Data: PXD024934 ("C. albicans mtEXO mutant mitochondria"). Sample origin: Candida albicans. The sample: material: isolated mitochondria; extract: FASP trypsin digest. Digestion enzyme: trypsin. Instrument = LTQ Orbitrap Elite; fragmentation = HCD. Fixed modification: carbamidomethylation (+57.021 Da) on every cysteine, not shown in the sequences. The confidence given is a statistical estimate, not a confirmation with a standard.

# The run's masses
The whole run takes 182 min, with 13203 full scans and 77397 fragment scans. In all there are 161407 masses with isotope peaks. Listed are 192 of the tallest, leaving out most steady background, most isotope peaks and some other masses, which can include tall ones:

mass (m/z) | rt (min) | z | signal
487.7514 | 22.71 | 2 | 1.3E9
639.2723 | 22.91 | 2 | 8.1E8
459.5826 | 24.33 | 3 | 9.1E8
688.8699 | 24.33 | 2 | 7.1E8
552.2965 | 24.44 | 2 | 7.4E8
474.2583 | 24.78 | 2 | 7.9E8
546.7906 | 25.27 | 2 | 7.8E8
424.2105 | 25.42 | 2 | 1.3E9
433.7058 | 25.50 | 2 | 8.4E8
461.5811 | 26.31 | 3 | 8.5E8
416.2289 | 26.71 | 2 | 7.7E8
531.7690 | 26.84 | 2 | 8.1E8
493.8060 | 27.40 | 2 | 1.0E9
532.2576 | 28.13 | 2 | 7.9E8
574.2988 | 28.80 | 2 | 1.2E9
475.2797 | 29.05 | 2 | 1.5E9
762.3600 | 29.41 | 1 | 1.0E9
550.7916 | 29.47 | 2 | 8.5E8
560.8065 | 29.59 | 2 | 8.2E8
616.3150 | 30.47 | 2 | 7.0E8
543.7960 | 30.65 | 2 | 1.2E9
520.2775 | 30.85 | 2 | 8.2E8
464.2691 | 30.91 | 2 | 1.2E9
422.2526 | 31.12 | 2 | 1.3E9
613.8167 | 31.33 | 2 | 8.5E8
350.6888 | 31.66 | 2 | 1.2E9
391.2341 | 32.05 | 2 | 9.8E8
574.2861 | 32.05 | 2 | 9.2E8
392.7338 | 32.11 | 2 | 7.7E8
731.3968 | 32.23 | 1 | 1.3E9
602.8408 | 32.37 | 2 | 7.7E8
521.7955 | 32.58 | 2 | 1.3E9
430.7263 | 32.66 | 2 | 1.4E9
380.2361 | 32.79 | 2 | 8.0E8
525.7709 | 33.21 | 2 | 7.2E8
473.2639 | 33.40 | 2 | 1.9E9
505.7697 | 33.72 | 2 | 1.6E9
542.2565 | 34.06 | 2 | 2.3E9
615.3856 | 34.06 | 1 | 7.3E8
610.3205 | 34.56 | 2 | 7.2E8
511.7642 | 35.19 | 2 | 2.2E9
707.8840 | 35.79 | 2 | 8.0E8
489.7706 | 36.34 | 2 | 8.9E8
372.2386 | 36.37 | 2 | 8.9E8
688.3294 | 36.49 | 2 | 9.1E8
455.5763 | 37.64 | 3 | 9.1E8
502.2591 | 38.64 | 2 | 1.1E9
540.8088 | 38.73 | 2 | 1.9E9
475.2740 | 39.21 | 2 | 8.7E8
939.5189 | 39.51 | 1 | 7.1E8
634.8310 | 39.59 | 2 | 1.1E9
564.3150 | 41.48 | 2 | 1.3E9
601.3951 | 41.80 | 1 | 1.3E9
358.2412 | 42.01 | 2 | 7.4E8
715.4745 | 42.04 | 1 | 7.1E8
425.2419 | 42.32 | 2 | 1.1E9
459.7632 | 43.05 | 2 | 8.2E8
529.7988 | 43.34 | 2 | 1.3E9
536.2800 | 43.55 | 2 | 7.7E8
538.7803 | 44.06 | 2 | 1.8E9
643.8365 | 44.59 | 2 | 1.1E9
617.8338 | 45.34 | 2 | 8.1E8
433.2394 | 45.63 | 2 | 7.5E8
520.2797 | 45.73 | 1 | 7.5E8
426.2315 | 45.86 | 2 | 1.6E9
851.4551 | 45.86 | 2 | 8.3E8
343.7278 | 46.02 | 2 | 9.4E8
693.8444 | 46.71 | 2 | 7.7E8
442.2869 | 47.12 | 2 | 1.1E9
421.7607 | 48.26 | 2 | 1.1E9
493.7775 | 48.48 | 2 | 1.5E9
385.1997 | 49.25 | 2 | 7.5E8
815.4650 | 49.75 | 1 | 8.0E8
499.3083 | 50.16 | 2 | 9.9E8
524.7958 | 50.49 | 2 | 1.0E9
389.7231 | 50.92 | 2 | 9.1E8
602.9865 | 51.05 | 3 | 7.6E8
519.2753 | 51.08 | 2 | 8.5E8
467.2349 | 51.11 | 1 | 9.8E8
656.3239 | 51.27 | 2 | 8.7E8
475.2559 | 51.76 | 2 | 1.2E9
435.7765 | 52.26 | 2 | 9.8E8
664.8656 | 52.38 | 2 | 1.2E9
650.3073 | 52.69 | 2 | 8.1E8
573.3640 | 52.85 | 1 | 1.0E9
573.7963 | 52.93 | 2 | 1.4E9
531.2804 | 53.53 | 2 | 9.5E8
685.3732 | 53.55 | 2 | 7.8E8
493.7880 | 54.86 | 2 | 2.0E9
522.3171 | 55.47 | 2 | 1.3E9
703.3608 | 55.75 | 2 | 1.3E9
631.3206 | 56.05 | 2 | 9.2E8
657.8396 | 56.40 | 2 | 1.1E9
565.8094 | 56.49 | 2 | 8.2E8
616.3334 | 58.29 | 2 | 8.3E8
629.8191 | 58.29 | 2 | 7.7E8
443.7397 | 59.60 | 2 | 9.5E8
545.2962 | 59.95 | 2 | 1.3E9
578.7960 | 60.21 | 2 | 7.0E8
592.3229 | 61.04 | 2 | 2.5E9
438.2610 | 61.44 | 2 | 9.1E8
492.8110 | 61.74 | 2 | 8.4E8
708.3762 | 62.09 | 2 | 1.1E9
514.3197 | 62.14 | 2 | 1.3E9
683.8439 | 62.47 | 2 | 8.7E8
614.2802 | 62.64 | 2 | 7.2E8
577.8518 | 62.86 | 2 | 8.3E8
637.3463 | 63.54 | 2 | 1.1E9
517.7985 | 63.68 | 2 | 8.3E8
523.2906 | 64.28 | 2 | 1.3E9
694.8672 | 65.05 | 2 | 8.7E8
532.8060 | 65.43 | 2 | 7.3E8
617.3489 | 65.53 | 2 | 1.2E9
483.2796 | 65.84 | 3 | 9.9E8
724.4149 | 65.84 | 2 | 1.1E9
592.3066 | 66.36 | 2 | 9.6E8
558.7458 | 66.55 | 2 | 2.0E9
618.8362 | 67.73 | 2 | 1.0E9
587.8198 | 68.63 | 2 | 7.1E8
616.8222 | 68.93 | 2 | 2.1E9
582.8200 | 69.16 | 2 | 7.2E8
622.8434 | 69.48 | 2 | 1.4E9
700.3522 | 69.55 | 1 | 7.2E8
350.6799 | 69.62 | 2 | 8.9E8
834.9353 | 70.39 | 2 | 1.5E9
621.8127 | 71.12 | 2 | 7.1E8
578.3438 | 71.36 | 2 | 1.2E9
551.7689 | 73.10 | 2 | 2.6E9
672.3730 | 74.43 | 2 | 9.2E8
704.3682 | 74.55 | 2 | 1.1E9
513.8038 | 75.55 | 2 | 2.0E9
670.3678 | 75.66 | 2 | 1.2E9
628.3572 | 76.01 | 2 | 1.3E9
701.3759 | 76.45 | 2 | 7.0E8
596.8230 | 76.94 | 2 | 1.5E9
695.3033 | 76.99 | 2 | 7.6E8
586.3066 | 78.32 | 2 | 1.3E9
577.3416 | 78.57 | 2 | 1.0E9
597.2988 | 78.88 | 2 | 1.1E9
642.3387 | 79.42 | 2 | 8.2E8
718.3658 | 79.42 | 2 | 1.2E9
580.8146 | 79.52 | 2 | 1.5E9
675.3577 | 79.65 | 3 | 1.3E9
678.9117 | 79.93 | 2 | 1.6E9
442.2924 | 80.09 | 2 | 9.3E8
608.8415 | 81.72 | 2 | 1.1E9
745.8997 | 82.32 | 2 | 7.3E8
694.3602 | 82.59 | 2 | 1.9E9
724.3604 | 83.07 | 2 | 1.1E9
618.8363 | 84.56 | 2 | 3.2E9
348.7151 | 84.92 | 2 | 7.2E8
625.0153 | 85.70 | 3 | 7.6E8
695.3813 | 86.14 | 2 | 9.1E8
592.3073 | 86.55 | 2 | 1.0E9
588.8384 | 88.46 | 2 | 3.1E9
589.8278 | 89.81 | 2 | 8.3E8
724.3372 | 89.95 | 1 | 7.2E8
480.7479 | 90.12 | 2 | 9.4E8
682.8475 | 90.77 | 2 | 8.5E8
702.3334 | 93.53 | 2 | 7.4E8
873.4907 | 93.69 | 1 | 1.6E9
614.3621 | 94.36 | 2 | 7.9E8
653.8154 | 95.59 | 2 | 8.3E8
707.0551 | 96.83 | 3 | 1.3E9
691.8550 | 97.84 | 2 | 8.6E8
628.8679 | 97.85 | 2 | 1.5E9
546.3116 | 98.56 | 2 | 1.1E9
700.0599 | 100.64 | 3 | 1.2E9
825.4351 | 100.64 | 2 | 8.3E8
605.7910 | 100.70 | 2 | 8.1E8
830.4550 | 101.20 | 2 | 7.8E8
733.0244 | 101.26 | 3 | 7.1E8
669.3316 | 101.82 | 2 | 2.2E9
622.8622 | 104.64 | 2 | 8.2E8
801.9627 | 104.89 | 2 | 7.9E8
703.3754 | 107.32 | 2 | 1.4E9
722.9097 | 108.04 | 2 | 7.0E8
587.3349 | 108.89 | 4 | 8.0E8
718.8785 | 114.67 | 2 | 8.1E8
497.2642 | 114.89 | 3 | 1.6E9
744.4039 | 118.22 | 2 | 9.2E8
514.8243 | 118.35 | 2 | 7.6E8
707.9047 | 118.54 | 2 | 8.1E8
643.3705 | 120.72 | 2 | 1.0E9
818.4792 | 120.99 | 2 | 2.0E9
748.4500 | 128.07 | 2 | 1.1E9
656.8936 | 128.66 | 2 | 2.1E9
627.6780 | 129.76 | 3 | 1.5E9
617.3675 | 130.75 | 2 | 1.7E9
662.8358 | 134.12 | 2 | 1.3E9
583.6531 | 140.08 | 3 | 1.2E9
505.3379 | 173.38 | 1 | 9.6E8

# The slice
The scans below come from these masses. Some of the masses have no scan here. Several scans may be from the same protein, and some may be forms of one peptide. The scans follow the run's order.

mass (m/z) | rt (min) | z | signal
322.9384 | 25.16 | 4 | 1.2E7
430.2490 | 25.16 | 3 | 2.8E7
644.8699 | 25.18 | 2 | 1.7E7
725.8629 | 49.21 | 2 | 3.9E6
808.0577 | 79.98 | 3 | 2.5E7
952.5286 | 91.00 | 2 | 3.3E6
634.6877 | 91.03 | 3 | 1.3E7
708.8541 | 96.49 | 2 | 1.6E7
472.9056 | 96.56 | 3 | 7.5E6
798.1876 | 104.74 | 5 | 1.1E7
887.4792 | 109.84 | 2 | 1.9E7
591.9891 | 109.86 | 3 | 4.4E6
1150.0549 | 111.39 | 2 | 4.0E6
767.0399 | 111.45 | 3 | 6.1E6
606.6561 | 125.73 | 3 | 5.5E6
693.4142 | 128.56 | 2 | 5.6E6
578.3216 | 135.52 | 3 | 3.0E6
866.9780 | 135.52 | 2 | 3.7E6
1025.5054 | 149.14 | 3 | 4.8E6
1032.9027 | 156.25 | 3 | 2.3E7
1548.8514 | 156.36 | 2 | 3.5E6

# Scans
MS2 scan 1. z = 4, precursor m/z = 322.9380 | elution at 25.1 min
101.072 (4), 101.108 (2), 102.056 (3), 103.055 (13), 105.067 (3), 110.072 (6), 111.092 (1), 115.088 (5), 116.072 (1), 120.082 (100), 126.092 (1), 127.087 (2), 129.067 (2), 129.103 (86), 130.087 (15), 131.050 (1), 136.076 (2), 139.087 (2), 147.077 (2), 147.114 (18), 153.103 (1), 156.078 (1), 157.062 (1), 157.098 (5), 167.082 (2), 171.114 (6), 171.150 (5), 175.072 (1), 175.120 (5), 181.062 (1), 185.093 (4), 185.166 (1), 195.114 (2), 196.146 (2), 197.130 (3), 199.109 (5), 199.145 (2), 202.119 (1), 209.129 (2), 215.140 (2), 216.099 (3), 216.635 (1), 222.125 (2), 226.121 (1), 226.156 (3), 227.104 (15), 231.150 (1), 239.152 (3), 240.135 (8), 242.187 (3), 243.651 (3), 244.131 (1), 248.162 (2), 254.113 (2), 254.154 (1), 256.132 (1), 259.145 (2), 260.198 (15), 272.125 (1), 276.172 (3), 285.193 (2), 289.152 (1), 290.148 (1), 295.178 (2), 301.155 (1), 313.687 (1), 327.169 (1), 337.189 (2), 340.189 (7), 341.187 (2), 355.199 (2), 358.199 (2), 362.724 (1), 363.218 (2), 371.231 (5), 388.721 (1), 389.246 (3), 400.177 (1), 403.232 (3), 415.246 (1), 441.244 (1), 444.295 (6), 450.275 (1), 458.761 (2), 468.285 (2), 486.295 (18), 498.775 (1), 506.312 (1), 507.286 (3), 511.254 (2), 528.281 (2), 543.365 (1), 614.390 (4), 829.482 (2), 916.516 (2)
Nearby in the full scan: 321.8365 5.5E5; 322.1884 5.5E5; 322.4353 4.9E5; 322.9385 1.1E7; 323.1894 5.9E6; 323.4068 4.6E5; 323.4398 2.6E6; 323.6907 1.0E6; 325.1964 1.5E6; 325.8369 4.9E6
Assignments: y1 +K at 147.11, y2 +L at 260.20, y3 +E at 389.25, y4 +P at 486.30, y4 2+ at 243.65, y5 +K at 614.39, y7 +SQ at 829.48, y7 2+ at 415.25, y8 +S at 916.52, y8 2+ at 458.76, y9 2+ +P at 507.29, b2 +FK at 276.17, y1-H2O at 129.10, y1-NH3 at 130.09, y2-H2O at 242.19, y3-H2O at 371.23, y4-H2O at 468.29, y6-H2O 2+ at 362.72, y6-NH3 2+ at 363.22, y9-NH3 2+ at 498.78, b2-NH3 at 259.15, internal SS-CO at 147.08, internal SS-H2O at 157.06, internal PS-CO at 157.10, internal PS-H2O at 167.08, internal SS at 175.07, internal PS at 185.09, internal PE-CO at 199.11, internal SQ at 216.10, internal KP at 226.16, internal PE at 227.10, internal PSS-H2O at 254.11, internal PSS at 272.13, internal KPE-H2O at 337.19, internal PEL at 340.19, internal KPE at 355.20, internal PSSQK at 528.28, Q immonium at 101.07, K immonium at 101.11, E immonium at 102.06, F immonium at 120.08
Rank 1: FKPSSQKPELK
Confidence in the match: high
Lower-ranked matches: none found
From: Rab GDP dissociation inhibitor (GDI1, A0A1D8PFX8)

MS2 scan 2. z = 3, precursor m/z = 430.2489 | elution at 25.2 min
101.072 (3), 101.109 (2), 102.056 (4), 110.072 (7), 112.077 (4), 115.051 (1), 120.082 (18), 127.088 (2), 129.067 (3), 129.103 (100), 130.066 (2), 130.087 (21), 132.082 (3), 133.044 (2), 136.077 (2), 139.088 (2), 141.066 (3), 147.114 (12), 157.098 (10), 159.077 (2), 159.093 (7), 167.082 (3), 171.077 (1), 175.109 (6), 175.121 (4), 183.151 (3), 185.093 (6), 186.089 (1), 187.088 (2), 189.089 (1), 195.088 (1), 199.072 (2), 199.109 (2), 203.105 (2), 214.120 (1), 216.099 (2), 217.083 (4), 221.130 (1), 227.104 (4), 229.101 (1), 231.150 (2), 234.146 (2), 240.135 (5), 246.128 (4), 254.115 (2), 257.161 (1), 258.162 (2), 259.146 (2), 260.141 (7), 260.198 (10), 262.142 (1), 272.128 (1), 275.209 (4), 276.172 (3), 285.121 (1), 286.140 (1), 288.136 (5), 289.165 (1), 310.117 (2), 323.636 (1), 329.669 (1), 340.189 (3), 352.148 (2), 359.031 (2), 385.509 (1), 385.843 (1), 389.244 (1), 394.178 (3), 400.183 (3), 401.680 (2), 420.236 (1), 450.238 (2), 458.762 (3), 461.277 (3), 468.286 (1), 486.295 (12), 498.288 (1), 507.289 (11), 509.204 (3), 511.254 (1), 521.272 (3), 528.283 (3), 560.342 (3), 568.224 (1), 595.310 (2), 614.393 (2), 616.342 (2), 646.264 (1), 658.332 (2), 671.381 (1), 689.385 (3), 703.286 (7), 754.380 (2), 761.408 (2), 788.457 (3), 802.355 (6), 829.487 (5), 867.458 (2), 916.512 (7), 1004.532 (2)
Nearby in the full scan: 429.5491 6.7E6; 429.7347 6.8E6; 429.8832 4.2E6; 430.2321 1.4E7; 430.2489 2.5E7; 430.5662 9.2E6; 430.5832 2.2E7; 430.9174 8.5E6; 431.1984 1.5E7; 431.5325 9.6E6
Same neutral mass as scan 1, at another charge and at about the same time. The peaks in common include that scan's y2, y3, y4, y5, y7, y8, y8 2+ and y9 2+.
Assignments: y1 +K at 147.11, y2 +L at 260.20, y3 +E at 389.24, y4 +P at 486.30, y5 +K at 614.39, y7 +SQ at 829.49, y8 +S at 916.51, y8 2+ at 458.76, y9 2+ +P at 507.29, b2 +FK at 276.17, y1-H2O at 129.10, y1-NH3 at 130.09, y4-H2O at 468.29, y9-H2O 2+ at 498.29, b2-H2O at 258.16, b2-NH3 at 259.15, b6-NH3 at 658.33, b6-NH3 2+ at 329.67, internal PSS-H2O at 254.12, internal PSS at 272.13, internal PEL at 340.19, internal PSSQ at 400.18, internal PSSQK at 528.28, Q immonium at 101.07, K immonium at 101.11, E immonium at 102.06, F immonium at 120.08
Rank 1: FKPSSQKPELK
Confidence in the match: high
Lower-ranked matches: none found
From: Rab GDP dissociation inhibitor (GDI1, A0A1D8PFX8)
Likely co-fragmented peptide: TTTWVGHDCSK, 3+, precursor 431.20. Ions: b2 at 203.11, y2 at 234.15, y3 at 394.18, y4 at 509.20, y5 at 646.26, y6 at 703.29, y7 at 802.36

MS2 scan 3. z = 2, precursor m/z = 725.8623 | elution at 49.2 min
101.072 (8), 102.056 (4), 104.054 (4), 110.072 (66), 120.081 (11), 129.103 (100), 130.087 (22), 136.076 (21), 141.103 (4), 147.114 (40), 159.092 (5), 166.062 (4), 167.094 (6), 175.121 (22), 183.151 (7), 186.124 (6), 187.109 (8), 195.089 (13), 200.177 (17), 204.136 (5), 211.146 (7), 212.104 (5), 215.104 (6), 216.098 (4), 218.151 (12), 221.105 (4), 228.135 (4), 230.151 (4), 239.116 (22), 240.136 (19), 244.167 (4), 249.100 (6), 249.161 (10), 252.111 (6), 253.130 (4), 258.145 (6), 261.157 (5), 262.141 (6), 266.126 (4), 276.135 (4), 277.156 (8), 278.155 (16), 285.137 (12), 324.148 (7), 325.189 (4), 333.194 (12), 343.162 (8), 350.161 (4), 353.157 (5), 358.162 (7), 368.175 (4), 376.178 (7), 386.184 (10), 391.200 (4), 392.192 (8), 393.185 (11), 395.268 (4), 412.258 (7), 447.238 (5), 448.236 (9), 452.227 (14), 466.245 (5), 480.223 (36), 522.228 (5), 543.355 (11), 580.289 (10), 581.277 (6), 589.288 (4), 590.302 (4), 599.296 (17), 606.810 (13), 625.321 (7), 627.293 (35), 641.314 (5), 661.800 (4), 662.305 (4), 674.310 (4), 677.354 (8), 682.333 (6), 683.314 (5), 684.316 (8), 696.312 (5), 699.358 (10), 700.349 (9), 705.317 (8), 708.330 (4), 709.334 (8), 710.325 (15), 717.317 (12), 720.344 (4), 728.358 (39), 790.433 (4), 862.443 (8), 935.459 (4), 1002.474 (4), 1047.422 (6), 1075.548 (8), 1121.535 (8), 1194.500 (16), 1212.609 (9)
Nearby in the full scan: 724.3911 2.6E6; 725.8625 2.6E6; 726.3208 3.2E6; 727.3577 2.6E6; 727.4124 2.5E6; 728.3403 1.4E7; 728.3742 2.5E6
Assignments: y1 +K at 147.11, y2 +M at 278.16, y3 +D at 393.19, y4 +E at 522.23, y8 at 862.44, y10 +NV at 1075.55, y11 +H at 1212.61, y11 2+ at 606.81, b2 +TH at 239.12, b3 +H at 376.18, b5 +NV at 589.29, y1-H2O at 129.10, y1-NH3 at 130.09, b2-H2O at 221.11, b3-H2O at 358.16, b7-H2O 2+ at 343.16, internal GGL at 228.14, E immonium at 102.06, M immonium at 104.05, H immonium at 110.07
Rank 1: THHNVGGLLEDMK
Confidence in the match: high
Lower-ranked matches: none found
From: GMP synthase [glutamine-hydrolyzing] (GUA1, Q5APF2)

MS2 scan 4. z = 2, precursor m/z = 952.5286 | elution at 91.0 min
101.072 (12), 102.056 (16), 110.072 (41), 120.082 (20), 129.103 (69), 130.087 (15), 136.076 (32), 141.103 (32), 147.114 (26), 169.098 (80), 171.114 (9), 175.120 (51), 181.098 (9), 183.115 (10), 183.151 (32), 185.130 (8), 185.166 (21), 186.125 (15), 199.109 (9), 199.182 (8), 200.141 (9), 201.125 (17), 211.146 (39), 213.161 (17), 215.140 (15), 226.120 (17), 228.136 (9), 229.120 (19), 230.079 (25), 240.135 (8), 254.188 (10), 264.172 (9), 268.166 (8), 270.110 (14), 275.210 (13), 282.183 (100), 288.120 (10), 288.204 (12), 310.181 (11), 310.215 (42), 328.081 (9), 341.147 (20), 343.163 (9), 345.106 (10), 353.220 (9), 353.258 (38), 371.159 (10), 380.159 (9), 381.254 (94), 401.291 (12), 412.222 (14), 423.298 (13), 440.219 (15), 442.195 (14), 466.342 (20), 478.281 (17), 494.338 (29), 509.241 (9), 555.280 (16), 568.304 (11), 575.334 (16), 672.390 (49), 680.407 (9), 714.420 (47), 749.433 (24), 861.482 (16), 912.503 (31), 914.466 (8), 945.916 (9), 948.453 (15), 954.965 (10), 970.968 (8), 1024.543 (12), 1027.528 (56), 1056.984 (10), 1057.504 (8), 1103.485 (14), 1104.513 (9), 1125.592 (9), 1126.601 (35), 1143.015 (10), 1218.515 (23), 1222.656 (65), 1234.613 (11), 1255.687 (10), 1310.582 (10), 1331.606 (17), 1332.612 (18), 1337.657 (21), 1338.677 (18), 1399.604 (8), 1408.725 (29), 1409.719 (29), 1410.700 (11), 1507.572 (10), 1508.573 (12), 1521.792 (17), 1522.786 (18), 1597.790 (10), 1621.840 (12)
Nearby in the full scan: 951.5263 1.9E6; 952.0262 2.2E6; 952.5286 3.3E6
Assignments: y1 +K at 147.11, y2 +K at 275.21, y6 at 714.42, y7 +F at 861.48, y8 +Y at 1024.54, y9 +T at 1125.59, y10 +P at 1222.66, y11 +D at 1337.66, y12 +A at 1408.73, y13 +I at 1521.79, b2 +AP at 169.10, b3 +I at 282.18, b4 +V at 381.25, b5 +I at 494.34, b7 +AD at 680.41, y1-H2O at 129.10, y1-NH3 at 130.09, b3-H2O at 264.17, a2 at 141.10, a3 at 254.19, a4 at 353.26, a5 at 466.34, internal PIV at 310.22, internal PEN at 341.15, internal ENV at 343.16, internal PIVI at 423.30, internal PENV at 440.22, internal PTYF at 509.24, E immonium at 102.06, F immonium at 120.08, Y immonium at 136.08, y9 M+1 at 1126.60, y12 M+1 at 1409.72, y13 M+1 at 1522.79
Rank 1: APIVIADPTYFPENVKK isolated at M+2
Confidence in the match: high
Lower-ranked matches: none found
From: Rab GDP dissociation inhibitor (GDI1, A0A1D8PFX8)

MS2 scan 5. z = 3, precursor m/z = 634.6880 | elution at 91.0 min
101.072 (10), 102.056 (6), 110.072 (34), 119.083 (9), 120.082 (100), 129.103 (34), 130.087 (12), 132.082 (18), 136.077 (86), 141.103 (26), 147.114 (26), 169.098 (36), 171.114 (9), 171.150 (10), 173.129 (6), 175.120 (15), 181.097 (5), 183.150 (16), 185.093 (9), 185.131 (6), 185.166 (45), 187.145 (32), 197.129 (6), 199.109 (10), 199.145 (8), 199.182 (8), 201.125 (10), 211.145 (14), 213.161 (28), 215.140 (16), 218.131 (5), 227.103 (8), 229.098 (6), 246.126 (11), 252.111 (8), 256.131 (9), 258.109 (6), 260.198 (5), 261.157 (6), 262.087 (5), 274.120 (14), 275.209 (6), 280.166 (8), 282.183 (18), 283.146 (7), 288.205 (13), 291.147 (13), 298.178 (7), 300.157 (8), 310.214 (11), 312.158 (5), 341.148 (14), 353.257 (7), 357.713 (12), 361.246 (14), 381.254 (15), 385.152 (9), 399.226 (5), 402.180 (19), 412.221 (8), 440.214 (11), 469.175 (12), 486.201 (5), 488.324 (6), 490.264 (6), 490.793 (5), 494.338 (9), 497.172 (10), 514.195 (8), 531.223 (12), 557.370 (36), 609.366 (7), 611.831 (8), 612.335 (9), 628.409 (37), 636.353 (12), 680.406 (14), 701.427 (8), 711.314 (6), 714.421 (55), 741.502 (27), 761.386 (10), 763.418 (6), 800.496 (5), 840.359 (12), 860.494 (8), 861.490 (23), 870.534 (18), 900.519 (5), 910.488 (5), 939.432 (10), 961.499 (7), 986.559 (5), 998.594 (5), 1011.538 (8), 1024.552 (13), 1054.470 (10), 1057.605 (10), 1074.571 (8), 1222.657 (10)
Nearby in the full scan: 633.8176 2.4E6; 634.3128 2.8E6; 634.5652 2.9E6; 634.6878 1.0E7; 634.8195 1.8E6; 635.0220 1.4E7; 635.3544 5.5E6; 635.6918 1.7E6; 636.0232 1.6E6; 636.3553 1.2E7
Assignments: y1 +K at 147.11, y2 +K at 275.21, y4 +NV at 488.32, y6 +PE at 714.42, y6 2+ at 357.71, y7 +F at 861.49, y8 +Y at 1024.55, y10 +PT at 1222.66, y10 2+ at 611.83, b2 +AP at 169.10, b3 +I at 282.18, b4 +V at 381.25, b5 +I at 494.34, b7 +AD at 680.41, y1-H2O at 129.10, y1-NH3 at 130.09, b9-H2O at 860.49, a2 at 141.10, a4 at 353.26, internal IAD at 300.16, internal PIV at 310.21, internal PEN at 341.15, internal VIAD at 399.23, internal PENV at 440.21, internal PIVIAD at 609.37, E immonium at 102.06, F immonium at 120.08, Y immonium at 136.08, y10 2+ M+1 at 612.34
Rank 1: APIVIADPTYFPENVKK
Confidence in the match: high
Lower-ranked matches: none found
From: Rab GDP dissociation inhibitor (GDI1, A0A1D8PFX8)

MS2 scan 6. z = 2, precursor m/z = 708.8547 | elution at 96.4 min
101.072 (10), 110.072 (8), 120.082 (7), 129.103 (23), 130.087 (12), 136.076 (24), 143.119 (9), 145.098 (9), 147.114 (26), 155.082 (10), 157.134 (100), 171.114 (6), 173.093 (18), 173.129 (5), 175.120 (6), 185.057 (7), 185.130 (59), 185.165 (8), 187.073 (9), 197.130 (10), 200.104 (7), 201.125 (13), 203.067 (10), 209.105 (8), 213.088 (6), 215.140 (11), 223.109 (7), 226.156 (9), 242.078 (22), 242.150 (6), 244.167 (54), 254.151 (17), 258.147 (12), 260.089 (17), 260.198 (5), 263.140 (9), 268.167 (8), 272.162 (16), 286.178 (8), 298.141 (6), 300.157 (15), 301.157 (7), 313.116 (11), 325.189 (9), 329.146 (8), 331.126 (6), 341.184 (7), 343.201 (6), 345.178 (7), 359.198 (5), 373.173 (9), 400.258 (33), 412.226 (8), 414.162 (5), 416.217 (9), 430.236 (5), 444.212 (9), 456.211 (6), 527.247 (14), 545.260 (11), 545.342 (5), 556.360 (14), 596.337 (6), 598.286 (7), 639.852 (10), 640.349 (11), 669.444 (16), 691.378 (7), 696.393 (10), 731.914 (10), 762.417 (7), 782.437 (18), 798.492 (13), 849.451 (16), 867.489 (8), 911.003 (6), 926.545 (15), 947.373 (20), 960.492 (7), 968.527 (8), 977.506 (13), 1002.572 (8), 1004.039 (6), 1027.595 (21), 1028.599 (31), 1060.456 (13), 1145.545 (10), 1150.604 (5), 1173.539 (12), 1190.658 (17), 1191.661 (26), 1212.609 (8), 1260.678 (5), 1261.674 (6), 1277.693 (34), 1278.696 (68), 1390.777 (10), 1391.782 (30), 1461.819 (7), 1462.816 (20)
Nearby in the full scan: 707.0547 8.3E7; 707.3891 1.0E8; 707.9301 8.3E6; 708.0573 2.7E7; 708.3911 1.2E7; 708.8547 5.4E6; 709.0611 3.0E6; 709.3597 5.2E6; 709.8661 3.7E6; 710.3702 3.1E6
Assignments: y1 +K at 147.11, y2 +P at 244.17, b7 at 947.37, b8 +L at 1060.46, b9 +I at 1173.54, y1-H2O at 129.10, y1-NH3 at 130.09, y2-H2O at 226.16, a9 at 1145.55
Rank 1: DRDWCVDLIPK
Confidence in the match: fairly high
Lower-ranked matches: none found
From: Rab GDP dissociation inhibitor (GDI1, A0A1D8PFX8)

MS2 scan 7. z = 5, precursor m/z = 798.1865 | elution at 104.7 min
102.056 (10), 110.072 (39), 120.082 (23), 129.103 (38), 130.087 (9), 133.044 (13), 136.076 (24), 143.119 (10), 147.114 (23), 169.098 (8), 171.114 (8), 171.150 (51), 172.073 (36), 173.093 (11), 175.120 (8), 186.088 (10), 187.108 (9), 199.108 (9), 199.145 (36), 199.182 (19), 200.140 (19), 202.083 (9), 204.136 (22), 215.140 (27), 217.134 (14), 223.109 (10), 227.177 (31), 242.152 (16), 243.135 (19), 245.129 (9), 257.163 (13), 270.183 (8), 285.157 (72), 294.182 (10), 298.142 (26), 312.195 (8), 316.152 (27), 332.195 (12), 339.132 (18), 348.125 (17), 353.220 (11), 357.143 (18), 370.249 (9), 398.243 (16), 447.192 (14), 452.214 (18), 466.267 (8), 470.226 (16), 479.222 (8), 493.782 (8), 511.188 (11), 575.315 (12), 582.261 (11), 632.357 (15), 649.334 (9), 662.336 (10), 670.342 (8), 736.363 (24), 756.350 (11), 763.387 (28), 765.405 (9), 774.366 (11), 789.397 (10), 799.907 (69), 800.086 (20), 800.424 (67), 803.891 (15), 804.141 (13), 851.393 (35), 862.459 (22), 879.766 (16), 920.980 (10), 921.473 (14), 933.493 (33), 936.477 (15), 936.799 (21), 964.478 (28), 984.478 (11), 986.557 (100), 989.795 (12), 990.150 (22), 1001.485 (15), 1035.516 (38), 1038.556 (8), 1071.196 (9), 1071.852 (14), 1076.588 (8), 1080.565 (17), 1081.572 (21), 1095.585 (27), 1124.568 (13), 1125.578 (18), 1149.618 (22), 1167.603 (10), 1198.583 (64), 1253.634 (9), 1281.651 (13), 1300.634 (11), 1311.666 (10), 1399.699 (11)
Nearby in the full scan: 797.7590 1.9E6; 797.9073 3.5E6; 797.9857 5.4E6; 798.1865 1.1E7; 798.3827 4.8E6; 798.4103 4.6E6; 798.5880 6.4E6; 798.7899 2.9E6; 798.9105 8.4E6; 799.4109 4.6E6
Assignments: y1 +K at 147.11, y2 +G at 204.14, y3 +Q at 332.20, y10 at 1095.59, y16 2+ at 920.98, y23 3+ at 879.77, y25 3+ +GI at 936.48, y28 3+ +PFC at 1071.20, b2 +VV at 199.15, b3 +A at 270.18, b8 at 774.37, y1-H2O at 129.10, y1-NH3 at 130.09, y2-NH3 at 187.11, b4-H2O at 353.22, b8-H2O at 756.35, a2 at 171.15, E immonium at 102.06, H immonium at 110.07, F immonium at 120.08, C(cam) immonium at 133.04, Y immonium at 136.08, y16 2+ M+1 at 921.47
Rank 1: VVATSDNSPFCGISNESEHIYGIQFHPEVTHTVQGK isolated at M+2
Confidence in the match: medium
Lower-ranked matches: VVATSDNSPFCGISN[Deamidated]ESEHIYGIQFHPEVTHTVQGK isolated at M+1 [very low]
Deamidation and a 13C precursor both add about 1 Da.
From: GMP synthase [glutamine-hydrolyzing] (GUA1, Q5APF2)

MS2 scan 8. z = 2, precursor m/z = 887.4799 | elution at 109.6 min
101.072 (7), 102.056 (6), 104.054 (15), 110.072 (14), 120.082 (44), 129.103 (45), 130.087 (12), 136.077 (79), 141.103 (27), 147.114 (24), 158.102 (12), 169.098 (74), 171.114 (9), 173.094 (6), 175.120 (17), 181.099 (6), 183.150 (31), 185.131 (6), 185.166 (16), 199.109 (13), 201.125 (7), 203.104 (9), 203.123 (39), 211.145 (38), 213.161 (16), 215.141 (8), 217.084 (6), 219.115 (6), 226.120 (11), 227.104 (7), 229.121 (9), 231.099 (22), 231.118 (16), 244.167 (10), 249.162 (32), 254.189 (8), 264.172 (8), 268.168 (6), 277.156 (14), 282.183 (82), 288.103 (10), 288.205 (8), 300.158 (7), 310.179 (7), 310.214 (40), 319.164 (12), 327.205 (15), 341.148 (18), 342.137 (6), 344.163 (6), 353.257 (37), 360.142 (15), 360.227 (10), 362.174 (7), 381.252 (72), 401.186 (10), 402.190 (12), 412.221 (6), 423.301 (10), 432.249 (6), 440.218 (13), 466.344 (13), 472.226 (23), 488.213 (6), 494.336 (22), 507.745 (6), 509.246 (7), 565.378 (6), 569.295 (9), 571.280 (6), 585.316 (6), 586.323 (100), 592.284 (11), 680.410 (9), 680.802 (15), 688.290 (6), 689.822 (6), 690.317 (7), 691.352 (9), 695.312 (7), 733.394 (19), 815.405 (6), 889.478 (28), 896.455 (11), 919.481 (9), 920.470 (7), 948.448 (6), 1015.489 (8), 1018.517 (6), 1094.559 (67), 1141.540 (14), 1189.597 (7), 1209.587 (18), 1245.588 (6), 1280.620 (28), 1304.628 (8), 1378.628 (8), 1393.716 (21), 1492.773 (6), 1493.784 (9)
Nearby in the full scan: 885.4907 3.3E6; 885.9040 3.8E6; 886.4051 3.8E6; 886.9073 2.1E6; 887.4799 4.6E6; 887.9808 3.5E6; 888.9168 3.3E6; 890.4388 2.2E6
Against scan 5, the neutral mass is about 128.10 Da lighter. The peaks in common include scan 5's b2, b3, b4, b5, b7 and y1. Shifted by that mass: that scan's y4 to 360.23 (y3 here), y6 to 586.32 (y5 here), y7 to 733.39 (y6 here), y8 to 896.46 (y7 here), y10 to 1094.56 (y9 here).
Assignments: y1 +K at 147.11, y3 +NV at 360.23, y5 +PE at 586.32, y6 +F at 733.39, y7 +Y at 896.46, y9 +PT at 1094.56, y10 +D at 1209.59, y11 +A at 1280.62, y12 +I at 1393.72, y13 +V at 1492.77, b2 +AP at 169.10, b3 +I at 282.18, b4 +V at 381.25, b5 +I at 494.34, b6 +A at 565.38, b7 +D at 680.41, y1-H2O at 129.10, y1-NH3 at 130.09, y5-NH3 at 569.30, b3-H2O at 264.17, a2 at 141.10, a3 at 254.19, a4 at 353.26, a5 at 466.34, internal PT-CO at 171.11, internal PT-H2O at 181.10, internal PI-CO at 183.15, internal IA at 185.13, internal IV-CO at 185.17, internal PT at 199.11, internal PI at 211.15, internal IV at 213.16, internal PE at 227.10, internal IAD at 300.16, internal PIV at 310.21, internal PEN at 341.15, internal PTY-H2O at 344.16, internal PTY at 362.17, internal PIVI at 423.30, internal PENV at 440.22, internal PTYF at 509.25, E immonium at 102.06, F immonium at 120.08, Y immonium at 136.08, y13 M+1 at 1493.78
Rank 1: APIVIADPTYFPENVK
Confidence in the match: high
Lower-ranked matches: none found
From: Rab GDP dissociation inhibitor (GDI1, A0A1D8PFX8)
Likely co-fragmented peptide: TEELNGNVDIVCIGDK, 2+, precursor 888.44. Ions: b2 at 231.10, y3 at 319.16, b3 at 360.14, y4 at 432.25, y5 at 592.28, y6 at 691.35, y11 at 1189.60

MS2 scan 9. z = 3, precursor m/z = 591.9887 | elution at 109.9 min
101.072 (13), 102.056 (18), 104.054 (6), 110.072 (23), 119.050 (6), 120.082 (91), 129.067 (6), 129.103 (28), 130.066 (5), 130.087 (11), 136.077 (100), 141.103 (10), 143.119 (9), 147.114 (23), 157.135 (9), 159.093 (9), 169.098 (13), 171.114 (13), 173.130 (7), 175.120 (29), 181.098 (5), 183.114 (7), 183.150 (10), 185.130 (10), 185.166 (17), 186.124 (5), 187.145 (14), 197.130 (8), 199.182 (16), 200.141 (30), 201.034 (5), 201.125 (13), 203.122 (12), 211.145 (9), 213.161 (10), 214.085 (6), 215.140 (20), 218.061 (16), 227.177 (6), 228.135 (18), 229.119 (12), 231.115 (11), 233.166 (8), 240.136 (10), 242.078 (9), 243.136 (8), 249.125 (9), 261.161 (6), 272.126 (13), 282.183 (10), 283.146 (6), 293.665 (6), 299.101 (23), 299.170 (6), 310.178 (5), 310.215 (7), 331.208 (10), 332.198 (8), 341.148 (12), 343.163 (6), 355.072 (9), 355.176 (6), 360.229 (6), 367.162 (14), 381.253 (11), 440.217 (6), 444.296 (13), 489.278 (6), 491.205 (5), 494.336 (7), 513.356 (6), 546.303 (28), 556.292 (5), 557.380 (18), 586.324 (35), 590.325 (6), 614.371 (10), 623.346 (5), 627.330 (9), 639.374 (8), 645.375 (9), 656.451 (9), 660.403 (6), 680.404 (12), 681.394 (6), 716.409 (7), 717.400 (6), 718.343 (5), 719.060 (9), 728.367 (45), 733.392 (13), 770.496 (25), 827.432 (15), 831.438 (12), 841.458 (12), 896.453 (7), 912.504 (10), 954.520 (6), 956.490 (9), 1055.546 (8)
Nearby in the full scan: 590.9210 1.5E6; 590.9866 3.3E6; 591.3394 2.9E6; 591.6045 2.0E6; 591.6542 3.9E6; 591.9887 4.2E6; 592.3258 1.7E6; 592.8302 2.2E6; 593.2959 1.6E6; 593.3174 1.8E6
The same neutral mass as scan 8, at another charge and at about the same time. Recurring here: scan 8's b4, b5, b7, y1, y3, y5, y6 and y7.
Assignments: y1 +K at 147.11, y3 +NV at 360.23, y5 +PE at 586.32, y5 2+ at 293.67, y6 +F at 733.39, y7 +Y at 896.45, b2 +AP at 169.10, b3 +I at 282.18, b4 +V at 381.25, b5 +I at 494.34, b7 +AD at 680.40, y1-H2O at 129.10, y1-NH3 at 130.09, y7-NH3 2+ at 440.22, a2 at 141.10, internal PIV at 310.22, internal PEN at 341.15, internal ENV at 343.16, E immonium at 102.06, F immonium at 120.08, Y immonium at 136.08
Rank 1: APIVIADPTYFPENVK
Confidence in the match: high
Lower-ranked matches: none found
From: Rab GDP dissociation inhibitor (GDI1, A0A1D8PFX8)

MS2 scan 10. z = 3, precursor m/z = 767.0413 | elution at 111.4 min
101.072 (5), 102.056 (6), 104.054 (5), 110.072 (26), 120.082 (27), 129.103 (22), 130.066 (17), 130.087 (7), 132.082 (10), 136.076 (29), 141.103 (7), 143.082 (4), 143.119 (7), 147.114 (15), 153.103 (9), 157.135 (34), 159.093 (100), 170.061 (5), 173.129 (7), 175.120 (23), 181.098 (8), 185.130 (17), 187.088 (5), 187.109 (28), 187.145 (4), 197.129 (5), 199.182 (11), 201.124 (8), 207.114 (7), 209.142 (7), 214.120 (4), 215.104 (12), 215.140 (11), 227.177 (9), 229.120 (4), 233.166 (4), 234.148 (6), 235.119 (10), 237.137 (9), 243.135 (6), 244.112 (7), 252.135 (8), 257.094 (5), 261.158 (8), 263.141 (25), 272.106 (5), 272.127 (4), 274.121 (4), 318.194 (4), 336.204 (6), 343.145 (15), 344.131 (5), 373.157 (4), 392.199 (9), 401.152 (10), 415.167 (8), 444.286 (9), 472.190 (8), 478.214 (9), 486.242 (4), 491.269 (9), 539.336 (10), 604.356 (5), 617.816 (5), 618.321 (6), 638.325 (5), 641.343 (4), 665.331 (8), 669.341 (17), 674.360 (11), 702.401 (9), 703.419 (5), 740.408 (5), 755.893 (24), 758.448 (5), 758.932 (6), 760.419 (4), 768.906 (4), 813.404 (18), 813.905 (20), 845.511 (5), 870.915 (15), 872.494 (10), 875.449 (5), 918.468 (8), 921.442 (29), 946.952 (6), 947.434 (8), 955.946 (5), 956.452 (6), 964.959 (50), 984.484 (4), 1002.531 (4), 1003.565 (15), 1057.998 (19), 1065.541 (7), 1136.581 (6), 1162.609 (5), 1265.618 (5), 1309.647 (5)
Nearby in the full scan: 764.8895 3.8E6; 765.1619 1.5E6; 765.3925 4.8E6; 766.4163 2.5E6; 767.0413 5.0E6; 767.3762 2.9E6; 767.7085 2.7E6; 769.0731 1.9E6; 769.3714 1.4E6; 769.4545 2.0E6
Assignments: y1 +R at 175.12, y5 at 665.33, y10 2+ at 617.82, y11 2+ +L at 674.36, y12 2+ +Y at 755.89, y13 2+ +D at 813.40, y14 2+ +D at 870.92, y15 2+ +T at 921.44, y16 2+ +S at 964.96, y17 2+ +W at 1058.00, b2 +AL at 185.13, y7-NH3 at 875.45, y16-H2O 2+ at 955.95, y16-NH3 2+ at 956.45, a2 at 157.14, E immonium at 102.06, Y immonium at 136.08, W immonium at 159.09, y10 2+ M+1 at 618.32, y13 2+ M+1 at 813.91
Rank 1: ALWSTDDYLNEVARPTYER
Confidence in the match: high
Lower-ranked matches: none found
From: Rab GDP dissociation inhibitor (GDI1, A0A1D8PFX8)

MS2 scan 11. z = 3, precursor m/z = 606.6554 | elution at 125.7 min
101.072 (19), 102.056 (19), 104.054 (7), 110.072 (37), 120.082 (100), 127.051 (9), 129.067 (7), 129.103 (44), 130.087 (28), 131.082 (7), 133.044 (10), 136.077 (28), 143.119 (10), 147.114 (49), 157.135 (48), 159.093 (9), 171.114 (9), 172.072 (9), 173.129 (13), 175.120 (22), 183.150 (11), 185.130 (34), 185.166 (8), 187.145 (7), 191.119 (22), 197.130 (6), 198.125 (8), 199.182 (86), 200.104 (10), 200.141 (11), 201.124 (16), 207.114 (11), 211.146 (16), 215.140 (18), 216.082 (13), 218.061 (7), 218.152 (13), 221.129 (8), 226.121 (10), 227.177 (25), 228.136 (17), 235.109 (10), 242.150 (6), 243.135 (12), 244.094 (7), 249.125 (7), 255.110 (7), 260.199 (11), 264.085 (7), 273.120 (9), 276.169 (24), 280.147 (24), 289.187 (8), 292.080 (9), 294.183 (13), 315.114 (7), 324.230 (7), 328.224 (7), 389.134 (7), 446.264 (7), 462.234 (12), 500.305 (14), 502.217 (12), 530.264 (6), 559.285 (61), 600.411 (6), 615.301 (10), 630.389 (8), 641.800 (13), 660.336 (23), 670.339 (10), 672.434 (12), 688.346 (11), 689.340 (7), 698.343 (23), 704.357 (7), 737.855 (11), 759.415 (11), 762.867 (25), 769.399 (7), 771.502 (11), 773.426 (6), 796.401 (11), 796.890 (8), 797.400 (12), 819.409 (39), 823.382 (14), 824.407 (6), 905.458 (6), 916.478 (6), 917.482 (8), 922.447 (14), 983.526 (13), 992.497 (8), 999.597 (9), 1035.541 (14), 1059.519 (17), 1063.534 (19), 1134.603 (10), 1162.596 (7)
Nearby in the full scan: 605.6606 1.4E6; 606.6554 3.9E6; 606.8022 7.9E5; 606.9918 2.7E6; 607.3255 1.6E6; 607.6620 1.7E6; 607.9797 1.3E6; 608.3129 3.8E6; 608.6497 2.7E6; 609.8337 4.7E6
Assignments: y1 +K at 147.11, y2 +A at 218.15, y3 +A at 289.19, y7 at 823.38, y8 +V at 922.45, y9 +H at 1059.52, y9 2+ at 530.26, y11 2+ +FI at 660.34, y14 2+ +GNT at 796.40, b2 +II at 227.18, y1-H2O at 129.10, y1-NH3 at 130.09, y2-H2O at 200.14, y2-NH3 at 201.12, a2 at 199.18, internal GNT-H2O at 255.11, internal GNT at 273.12, E immonium at 102.06, H immonium at 110.07, F immonium at 120.08
Rank 1: IIGNTFIHVFEEEAAK
Confidence in the match: high
Lower-ranked matches: none found
From: GMP synthase [glutamine-hydrolyzing] (GUA1, Q5APF2)

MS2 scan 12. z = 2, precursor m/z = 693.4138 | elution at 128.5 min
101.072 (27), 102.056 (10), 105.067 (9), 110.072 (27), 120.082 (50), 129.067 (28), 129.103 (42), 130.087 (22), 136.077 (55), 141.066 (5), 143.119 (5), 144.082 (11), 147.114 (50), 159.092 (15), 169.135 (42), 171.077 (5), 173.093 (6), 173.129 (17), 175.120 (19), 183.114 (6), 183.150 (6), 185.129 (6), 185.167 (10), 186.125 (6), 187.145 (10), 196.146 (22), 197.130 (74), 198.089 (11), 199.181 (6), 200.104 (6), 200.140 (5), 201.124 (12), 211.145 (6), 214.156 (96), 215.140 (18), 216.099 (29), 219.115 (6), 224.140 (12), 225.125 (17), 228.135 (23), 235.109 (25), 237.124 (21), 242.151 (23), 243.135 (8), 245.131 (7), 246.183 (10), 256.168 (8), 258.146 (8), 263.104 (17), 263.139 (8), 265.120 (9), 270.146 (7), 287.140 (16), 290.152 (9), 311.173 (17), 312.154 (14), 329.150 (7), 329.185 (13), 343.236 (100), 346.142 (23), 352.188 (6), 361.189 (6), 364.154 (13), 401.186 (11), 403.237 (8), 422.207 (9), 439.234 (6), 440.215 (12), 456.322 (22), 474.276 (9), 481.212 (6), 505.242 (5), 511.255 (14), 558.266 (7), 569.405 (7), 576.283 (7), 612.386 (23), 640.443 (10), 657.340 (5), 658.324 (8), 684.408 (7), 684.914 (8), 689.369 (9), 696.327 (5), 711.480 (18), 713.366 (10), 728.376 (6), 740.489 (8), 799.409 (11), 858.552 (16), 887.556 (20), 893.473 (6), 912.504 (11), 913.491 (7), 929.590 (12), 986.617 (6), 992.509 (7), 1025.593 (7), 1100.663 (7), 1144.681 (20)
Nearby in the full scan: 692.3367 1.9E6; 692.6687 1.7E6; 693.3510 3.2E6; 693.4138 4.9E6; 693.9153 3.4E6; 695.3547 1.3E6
Assignments: y1 +K at 147.11, y2 +V at 246.18, y3 +P at 343.24, y4 +L at 456.32, y5 +L at 569.41, y6 +A at 640.44, y7 +A at 711.48, y8 +F at 858.55, y9 +A at 929.59, y11 +SQ at 1144.68, b2 +QI at 242.15, b3 +S at 329.19, y1-H2O at 129.10, y1-NH3 at 130.09, b2-H2O at 224.14, b2-NH3 at 225.13, b3-H2O at 311.17, b3-NH3 at 312.15, b4-H2O at 439.23, b4-NH3 at 440.22, b5-NH3 at 511.26, b6-H2O at 657.34, b6-NH3 at 658.32, b7-H2O at 728.38, b8-H2O at 799.41, b9-H2O at 912.50, b9-NH3 at 913.49, b10-H2O at 1025.59, a1 at 101.07, a2 at 214.16, p-H2O 2+ at 684.41, internal PV-CO at 169.14, internal IS-CO at 173.13, internal IS-H2O at 183.11, internal LP-CO at 183.15, internal AL at 185.13, internal PV at 197.13, internal SQ-H2O at 198.09, internal QA at 200.10, internal IS at 201.12, internal LP at 211.15, internal SQ at 216.10, internal AF at 219.12, internal AAL at 256.17, internal AFA at 290.15, internal AFAA at 361.19, internal FAAL at 403.24, F immonium at 120.08, p-H2O 2+ M+1 at 684.91
Rank 1: QISQAFAALLPVK
Confidence in the match: high
Lower-ranked matches: none found
From: GMP synthase [glutamine-hydrolyzing] (GUA1, Q5APF2)

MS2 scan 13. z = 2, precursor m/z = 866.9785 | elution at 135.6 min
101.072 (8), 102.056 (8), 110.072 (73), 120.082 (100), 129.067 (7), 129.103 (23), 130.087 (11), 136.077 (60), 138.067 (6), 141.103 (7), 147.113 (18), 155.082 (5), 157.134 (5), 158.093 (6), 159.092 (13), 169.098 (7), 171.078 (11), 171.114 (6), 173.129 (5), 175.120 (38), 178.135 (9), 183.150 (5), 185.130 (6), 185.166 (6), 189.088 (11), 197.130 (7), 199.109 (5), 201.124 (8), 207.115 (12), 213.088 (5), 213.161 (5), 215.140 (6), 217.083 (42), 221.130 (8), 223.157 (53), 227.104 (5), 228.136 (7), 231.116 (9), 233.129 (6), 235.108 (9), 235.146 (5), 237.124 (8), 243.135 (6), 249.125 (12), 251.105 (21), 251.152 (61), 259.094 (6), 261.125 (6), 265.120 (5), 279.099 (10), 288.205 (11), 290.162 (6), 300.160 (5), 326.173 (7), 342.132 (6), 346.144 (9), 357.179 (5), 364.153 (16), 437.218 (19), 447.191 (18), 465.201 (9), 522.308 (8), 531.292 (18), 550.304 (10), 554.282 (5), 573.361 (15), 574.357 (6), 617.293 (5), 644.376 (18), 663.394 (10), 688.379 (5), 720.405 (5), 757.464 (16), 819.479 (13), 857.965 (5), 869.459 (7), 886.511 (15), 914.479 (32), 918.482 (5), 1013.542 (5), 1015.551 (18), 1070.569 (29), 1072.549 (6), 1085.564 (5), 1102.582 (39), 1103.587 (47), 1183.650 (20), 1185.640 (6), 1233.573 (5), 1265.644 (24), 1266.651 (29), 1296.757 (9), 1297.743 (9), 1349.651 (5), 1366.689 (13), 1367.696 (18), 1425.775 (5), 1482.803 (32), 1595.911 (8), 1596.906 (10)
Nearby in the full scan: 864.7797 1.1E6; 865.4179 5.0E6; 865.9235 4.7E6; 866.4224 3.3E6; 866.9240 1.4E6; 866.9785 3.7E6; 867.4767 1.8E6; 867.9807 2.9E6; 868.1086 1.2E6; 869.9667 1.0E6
Assignments: y1 +R at 175.12, y4 +LVW at 573.36, y5 +D at 688.38, y7 +PE at 914.48, y8 +V at 1013.54, y9 +G at 1070.57, y10 +L at 1183.65, y11 +L at 1296.76, y12 +E at 1425.78, y13 +G at 1482.80, y14 +L at 1595.91, b2 +HL at 251.15, b4 +GE at 437.22, b5 +L at 550.30, b6 +L at 663.39, b7 +G at 720.41, b8 +V at 819.48, y1-NH3 at 158.09, b3-H2O at 290.16, a2 at 223.16, a5 at 522.31, p-H2O 2+ at 857.97, internal LGE at 300.16, internal VPE at 326.17, internal PED at 342.13, internal PEDLV at 554.28, E immonium at 102.06, H immonium at 110.07, W immonium at 159.09, y14 M+1 at 1596.91
Rank 1: HLGELLGVPEDLVWR
Confidence in the match: high
Lower-ranked matches: none found
From: GMP synthase [glutamine-hydrolyzing] (GUA1, Q5APF2)
Likely co-fragmented peptide: TDFTYSEEILNELR, 2+, precursor 865.42. Ions: b2 at 217.08, y2 at 288.21, b3 at 364.15, b4 at 465.20, y4 at 531.29, y5 at 644.38, y6 at 757.46, y7 at 886.51, y8 at 1015.55, y9 at 1102.58, y10 at 1265.64, y11 at 1366.69

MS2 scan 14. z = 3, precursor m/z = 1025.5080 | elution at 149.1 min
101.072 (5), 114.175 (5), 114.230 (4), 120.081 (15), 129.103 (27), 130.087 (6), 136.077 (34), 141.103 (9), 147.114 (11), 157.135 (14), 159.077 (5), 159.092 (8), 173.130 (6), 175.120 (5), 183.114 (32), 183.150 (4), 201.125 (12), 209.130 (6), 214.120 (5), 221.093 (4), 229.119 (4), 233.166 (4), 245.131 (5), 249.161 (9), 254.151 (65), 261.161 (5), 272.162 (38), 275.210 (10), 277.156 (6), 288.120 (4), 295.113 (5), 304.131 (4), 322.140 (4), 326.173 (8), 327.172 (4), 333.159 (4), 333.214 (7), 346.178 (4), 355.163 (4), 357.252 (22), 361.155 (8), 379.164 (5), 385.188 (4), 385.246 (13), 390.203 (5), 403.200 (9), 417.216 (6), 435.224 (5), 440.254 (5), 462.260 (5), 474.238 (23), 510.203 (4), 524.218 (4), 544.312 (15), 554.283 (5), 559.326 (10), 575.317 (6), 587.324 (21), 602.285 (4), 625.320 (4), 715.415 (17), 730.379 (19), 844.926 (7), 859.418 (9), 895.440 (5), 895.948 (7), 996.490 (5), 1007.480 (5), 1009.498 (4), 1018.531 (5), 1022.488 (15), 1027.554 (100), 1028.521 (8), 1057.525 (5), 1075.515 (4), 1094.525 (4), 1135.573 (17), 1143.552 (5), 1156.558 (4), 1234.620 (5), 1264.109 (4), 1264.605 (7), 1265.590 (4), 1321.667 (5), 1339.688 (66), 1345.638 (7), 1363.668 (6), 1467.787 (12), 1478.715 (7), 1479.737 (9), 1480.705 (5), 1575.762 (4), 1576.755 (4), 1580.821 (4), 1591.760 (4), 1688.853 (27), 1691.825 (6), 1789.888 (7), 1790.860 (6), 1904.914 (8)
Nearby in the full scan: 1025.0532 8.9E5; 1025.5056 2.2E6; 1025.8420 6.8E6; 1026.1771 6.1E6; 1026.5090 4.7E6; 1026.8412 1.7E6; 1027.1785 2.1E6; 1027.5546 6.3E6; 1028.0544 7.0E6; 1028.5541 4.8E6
Assignments: y1 +K at 147.11, y2 +K at 275.21, y5 +GPD at 544.31, y7 +GE at 730.38, y8 +E at 859.42, y9 +Y at 1022.49, y10 +L at 1135.57, y11 +V at 1234.62, y12 +E at 1363.67, y13 +D at 1478.72, y15 +PI at 1688.85, y15 2+ at 844.93, y16 +T at 1789.89, y16 2+ at 895.44, y17 +D at 1904.91, y18 2+ +L at 1009.50, y20 2+ +YM at 1156.56, y23 2+ +GGT at 1264.11, y24 2+ +Y at 1345.64, b2 +LS at 201.13, b3 +A at 272.16, b4 +I at 385.25, b10 at 1057.53, y1-H2O at 129.10, y1-NH3 at 130.09, b2-H2O at 183.11, b3-H2O at 254.15, b6-H2O at 587.32, a2 at 173.13, a4 at 357.25, internal GTY-H2O at 304.13, internal GTY at 322.14, internal PID at 326.17, internal YGGT at 379.16, internal SAIY at 435.22, internal PIDEV at 554.28, Y immonium at 136.08, y16 2+ M+1 at 895.95, y23 2+ M+1 at 1264.61
Rank 1: LSAIYGGTYMLDTPIDEVLYEGEGPDKK
Confidence in the match: high
Lower-ranked matches: none found
From: Rab GDP dissociation inhibitor (GDI1, A0A1D8PFX8)

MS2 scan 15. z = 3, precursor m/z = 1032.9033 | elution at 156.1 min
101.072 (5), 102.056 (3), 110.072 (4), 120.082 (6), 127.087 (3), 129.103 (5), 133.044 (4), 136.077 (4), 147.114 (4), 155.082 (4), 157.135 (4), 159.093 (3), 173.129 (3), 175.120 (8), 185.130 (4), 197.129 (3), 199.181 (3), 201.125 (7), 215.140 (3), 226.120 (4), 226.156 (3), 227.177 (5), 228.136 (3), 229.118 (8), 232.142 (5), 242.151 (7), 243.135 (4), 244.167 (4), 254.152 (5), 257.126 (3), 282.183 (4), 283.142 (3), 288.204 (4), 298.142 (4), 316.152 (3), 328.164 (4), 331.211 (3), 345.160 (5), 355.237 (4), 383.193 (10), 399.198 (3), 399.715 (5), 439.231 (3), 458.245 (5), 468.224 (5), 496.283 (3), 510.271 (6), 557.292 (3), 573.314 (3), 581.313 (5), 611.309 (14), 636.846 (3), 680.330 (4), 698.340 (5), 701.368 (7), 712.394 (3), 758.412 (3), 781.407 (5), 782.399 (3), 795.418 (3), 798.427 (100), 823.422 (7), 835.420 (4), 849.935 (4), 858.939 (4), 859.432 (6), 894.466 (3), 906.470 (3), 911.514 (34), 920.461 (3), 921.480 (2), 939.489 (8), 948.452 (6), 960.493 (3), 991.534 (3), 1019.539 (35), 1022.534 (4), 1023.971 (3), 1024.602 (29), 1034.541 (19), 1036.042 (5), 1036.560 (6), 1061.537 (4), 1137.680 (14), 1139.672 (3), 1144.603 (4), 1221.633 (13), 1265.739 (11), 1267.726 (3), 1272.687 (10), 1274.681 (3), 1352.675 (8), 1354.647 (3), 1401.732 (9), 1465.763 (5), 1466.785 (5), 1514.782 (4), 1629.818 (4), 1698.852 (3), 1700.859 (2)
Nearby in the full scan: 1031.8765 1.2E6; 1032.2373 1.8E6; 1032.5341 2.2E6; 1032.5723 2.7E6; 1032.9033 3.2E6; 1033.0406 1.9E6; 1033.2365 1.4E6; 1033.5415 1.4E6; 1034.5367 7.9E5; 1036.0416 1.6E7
Assignments: y1 +R at 175.12, y2 +G at 232.14, y3 +V at 331.21, y5 +NQ at 573.31, y6 +Q at 701.37, y7 +P at 798.43, y7 2+ at 399.72, y8 +I at 911.51, y9 +I at 1024.60, y10 +L at 1137.68, y11 +Q at 1265.74, b2 +AI at 185.13, b3 +C at 345.16, b4 +I at 458.25, b7 +LDH at 823.42, b8 +P at 920.46, b9 +V at 1019.54, b9 2+ at 510.27, b12 +PGV at 1272.69, b12 2+ at 636.85, b13 +E at 1401.73, b15 +LD at 1629.82, b16 2+ +S at 858.94, b19 2+ +LQL at 1036.04, y7-NH3 at 781.41, b16-H2O at 1698.85, b16-H2O 2+ at 849.94, b17-H2O 2+ at 906.47, a2 at 157.14, a7 at 795.42, internal PG-CO at 127.09, internal PG at 155.08, internal SL-CO at 173.13, internal PV at 197.13, internal IL-CO at 199.18, internal SL at 201.13, internal EL-CO at 215.14, internal PQ at 226.12, internal IL at 227.18, internal QV at 228.14, internal LD at 229.12, internal LQ at 242.15, internal EL at 243.14, internal VPG at 254.15, internal LDS-H2O at 298.14, internal LDS at 316.15, internal LQL at 355.24, internal PGVE at 383.19, internal NQVG at 399.20, internal PQNQ at 468.22, internal PGVELD at 611.31, Q immonium at 101.07, E immonium at 102.06, H immonium at 110.07, C(cam) immonium at 133.04
Rank 1: AICILDHPVPGVELDSLQLIIPQNQVGR isolated at M+2
Confidence in the match: high
Lower-ranked matches: none found
From: Rab GDP dissociation inhibitor (GDI1, A0A1D8PFX8)

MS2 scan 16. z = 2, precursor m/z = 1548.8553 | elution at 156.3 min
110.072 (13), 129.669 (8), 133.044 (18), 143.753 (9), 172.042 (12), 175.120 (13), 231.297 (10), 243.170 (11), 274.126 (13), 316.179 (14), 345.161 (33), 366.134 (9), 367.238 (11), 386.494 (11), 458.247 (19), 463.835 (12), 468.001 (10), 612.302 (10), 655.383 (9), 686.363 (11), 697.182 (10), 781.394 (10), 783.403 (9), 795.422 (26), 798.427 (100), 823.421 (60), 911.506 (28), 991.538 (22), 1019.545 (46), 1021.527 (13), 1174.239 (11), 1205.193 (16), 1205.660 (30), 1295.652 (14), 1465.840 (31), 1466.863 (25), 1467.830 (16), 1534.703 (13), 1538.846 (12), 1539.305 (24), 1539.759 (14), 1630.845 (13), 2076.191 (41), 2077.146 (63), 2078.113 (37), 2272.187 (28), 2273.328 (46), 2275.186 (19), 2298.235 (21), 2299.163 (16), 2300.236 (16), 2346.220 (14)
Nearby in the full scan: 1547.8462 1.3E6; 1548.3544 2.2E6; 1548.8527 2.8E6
Assignments: y1 +R at 175.12, y7 at 798.43, y8 +I at 911.51, y13 at 1465.84, b3 +AIC at 345.16, b4 +I at 458.25, b6 +LD at 686.36, b7 +H at 823.42, b9 +PV at 1019.55, y7-NH3 at 781.39, a7 at 795.42, p-H2O 2+ at 1538.85, H immonium at 110.07, C(cam) immonium at 133.04
Rank 1: AICILDHPVPGVELDSLQLIIPQNQVGR isolated at M+2
Confidence in the match: medium
Lower-ranked matches: AICILDHPVPGVELDSLQ[Deamidated]LIIPQNQVGR isolated at M+1 [very low]
Deamidation and a 13C precursor both add about 1 Da.
From: Rab GDP dissociation inhibitor (GDI1, A0A1D8PFX8)

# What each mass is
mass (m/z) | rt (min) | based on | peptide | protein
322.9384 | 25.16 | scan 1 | FKPSSQKPELK | GDI1
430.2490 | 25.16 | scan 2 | FKPSSQKPELK | GDI1
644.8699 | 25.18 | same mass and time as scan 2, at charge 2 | FKPSSQKPELK | GDI1
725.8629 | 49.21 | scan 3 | THHNVGGLLEDMK | GUA1
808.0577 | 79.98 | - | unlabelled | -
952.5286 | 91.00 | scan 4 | APIVIADPTYFPENVKK isolated at M+2 | GDI1
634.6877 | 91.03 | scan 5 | APIVIADPTYFPENVKK | GDI1
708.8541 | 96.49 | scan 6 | DRDWCVDLIPK | GDI1
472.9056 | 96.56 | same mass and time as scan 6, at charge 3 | DRDWCVDLIPK | GDI1
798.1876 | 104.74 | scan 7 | VVATSDNSPFCGISNESEHIYGIQFHPEVTHTVQGK isolated at M+2 (uncertain) | GUA1
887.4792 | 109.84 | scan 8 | APIVIADPTYFPENVK | GDI1
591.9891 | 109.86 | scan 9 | APIVIADPTYFPENVK | GDI1
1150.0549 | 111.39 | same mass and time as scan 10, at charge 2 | ALWSTDDYLNEVARPTYER | GDI1
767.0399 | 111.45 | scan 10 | ALWSTDDYLNEVARPTYER | GDI1
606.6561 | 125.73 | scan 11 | IIGNTFIHVFEEEAAK | GUA1
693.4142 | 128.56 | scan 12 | QISQAFAALLPVK | GUA1
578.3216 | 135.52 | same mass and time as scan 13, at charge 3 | HLGELLGVPEDLVWR | GUA1
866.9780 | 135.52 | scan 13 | HLGELLGVPEDLVWR | GUA1
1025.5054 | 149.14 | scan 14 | LSAIYGGTYMLDTPIDEVLYEGEGPDKK | GDI1
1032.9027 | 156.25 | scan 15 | AICILDHPVPGVELDSLQLIIPQNQVGR isolated at M+2 | GDI1
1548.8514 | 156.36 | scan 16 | AICILDHPVPGVELDSLQLIIPQNQVGR isolated at M+2 (uncertain) | GDI1

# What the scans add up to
- Scans 1, 2, 4, 5, 6, 8, 9, 10, 14, 15 and 16: 7 peptides of Rab GDP dissociation inhibitor (GDI1, A0A1D8PFX8). These scans cover residues 55-65, 68-78, 189-207, 240-267, 280-296 and 304-331 of its 449 residues.
- Scans 3, 7, 11, 12 and 13: 5 peptides of GMP synthase [glutamine-hydrolyzing] (GUA1, Q5APF2). These scans cover residues 156-191, 311-326, 362-374, 391-405 and 448-460 of its 530 residues.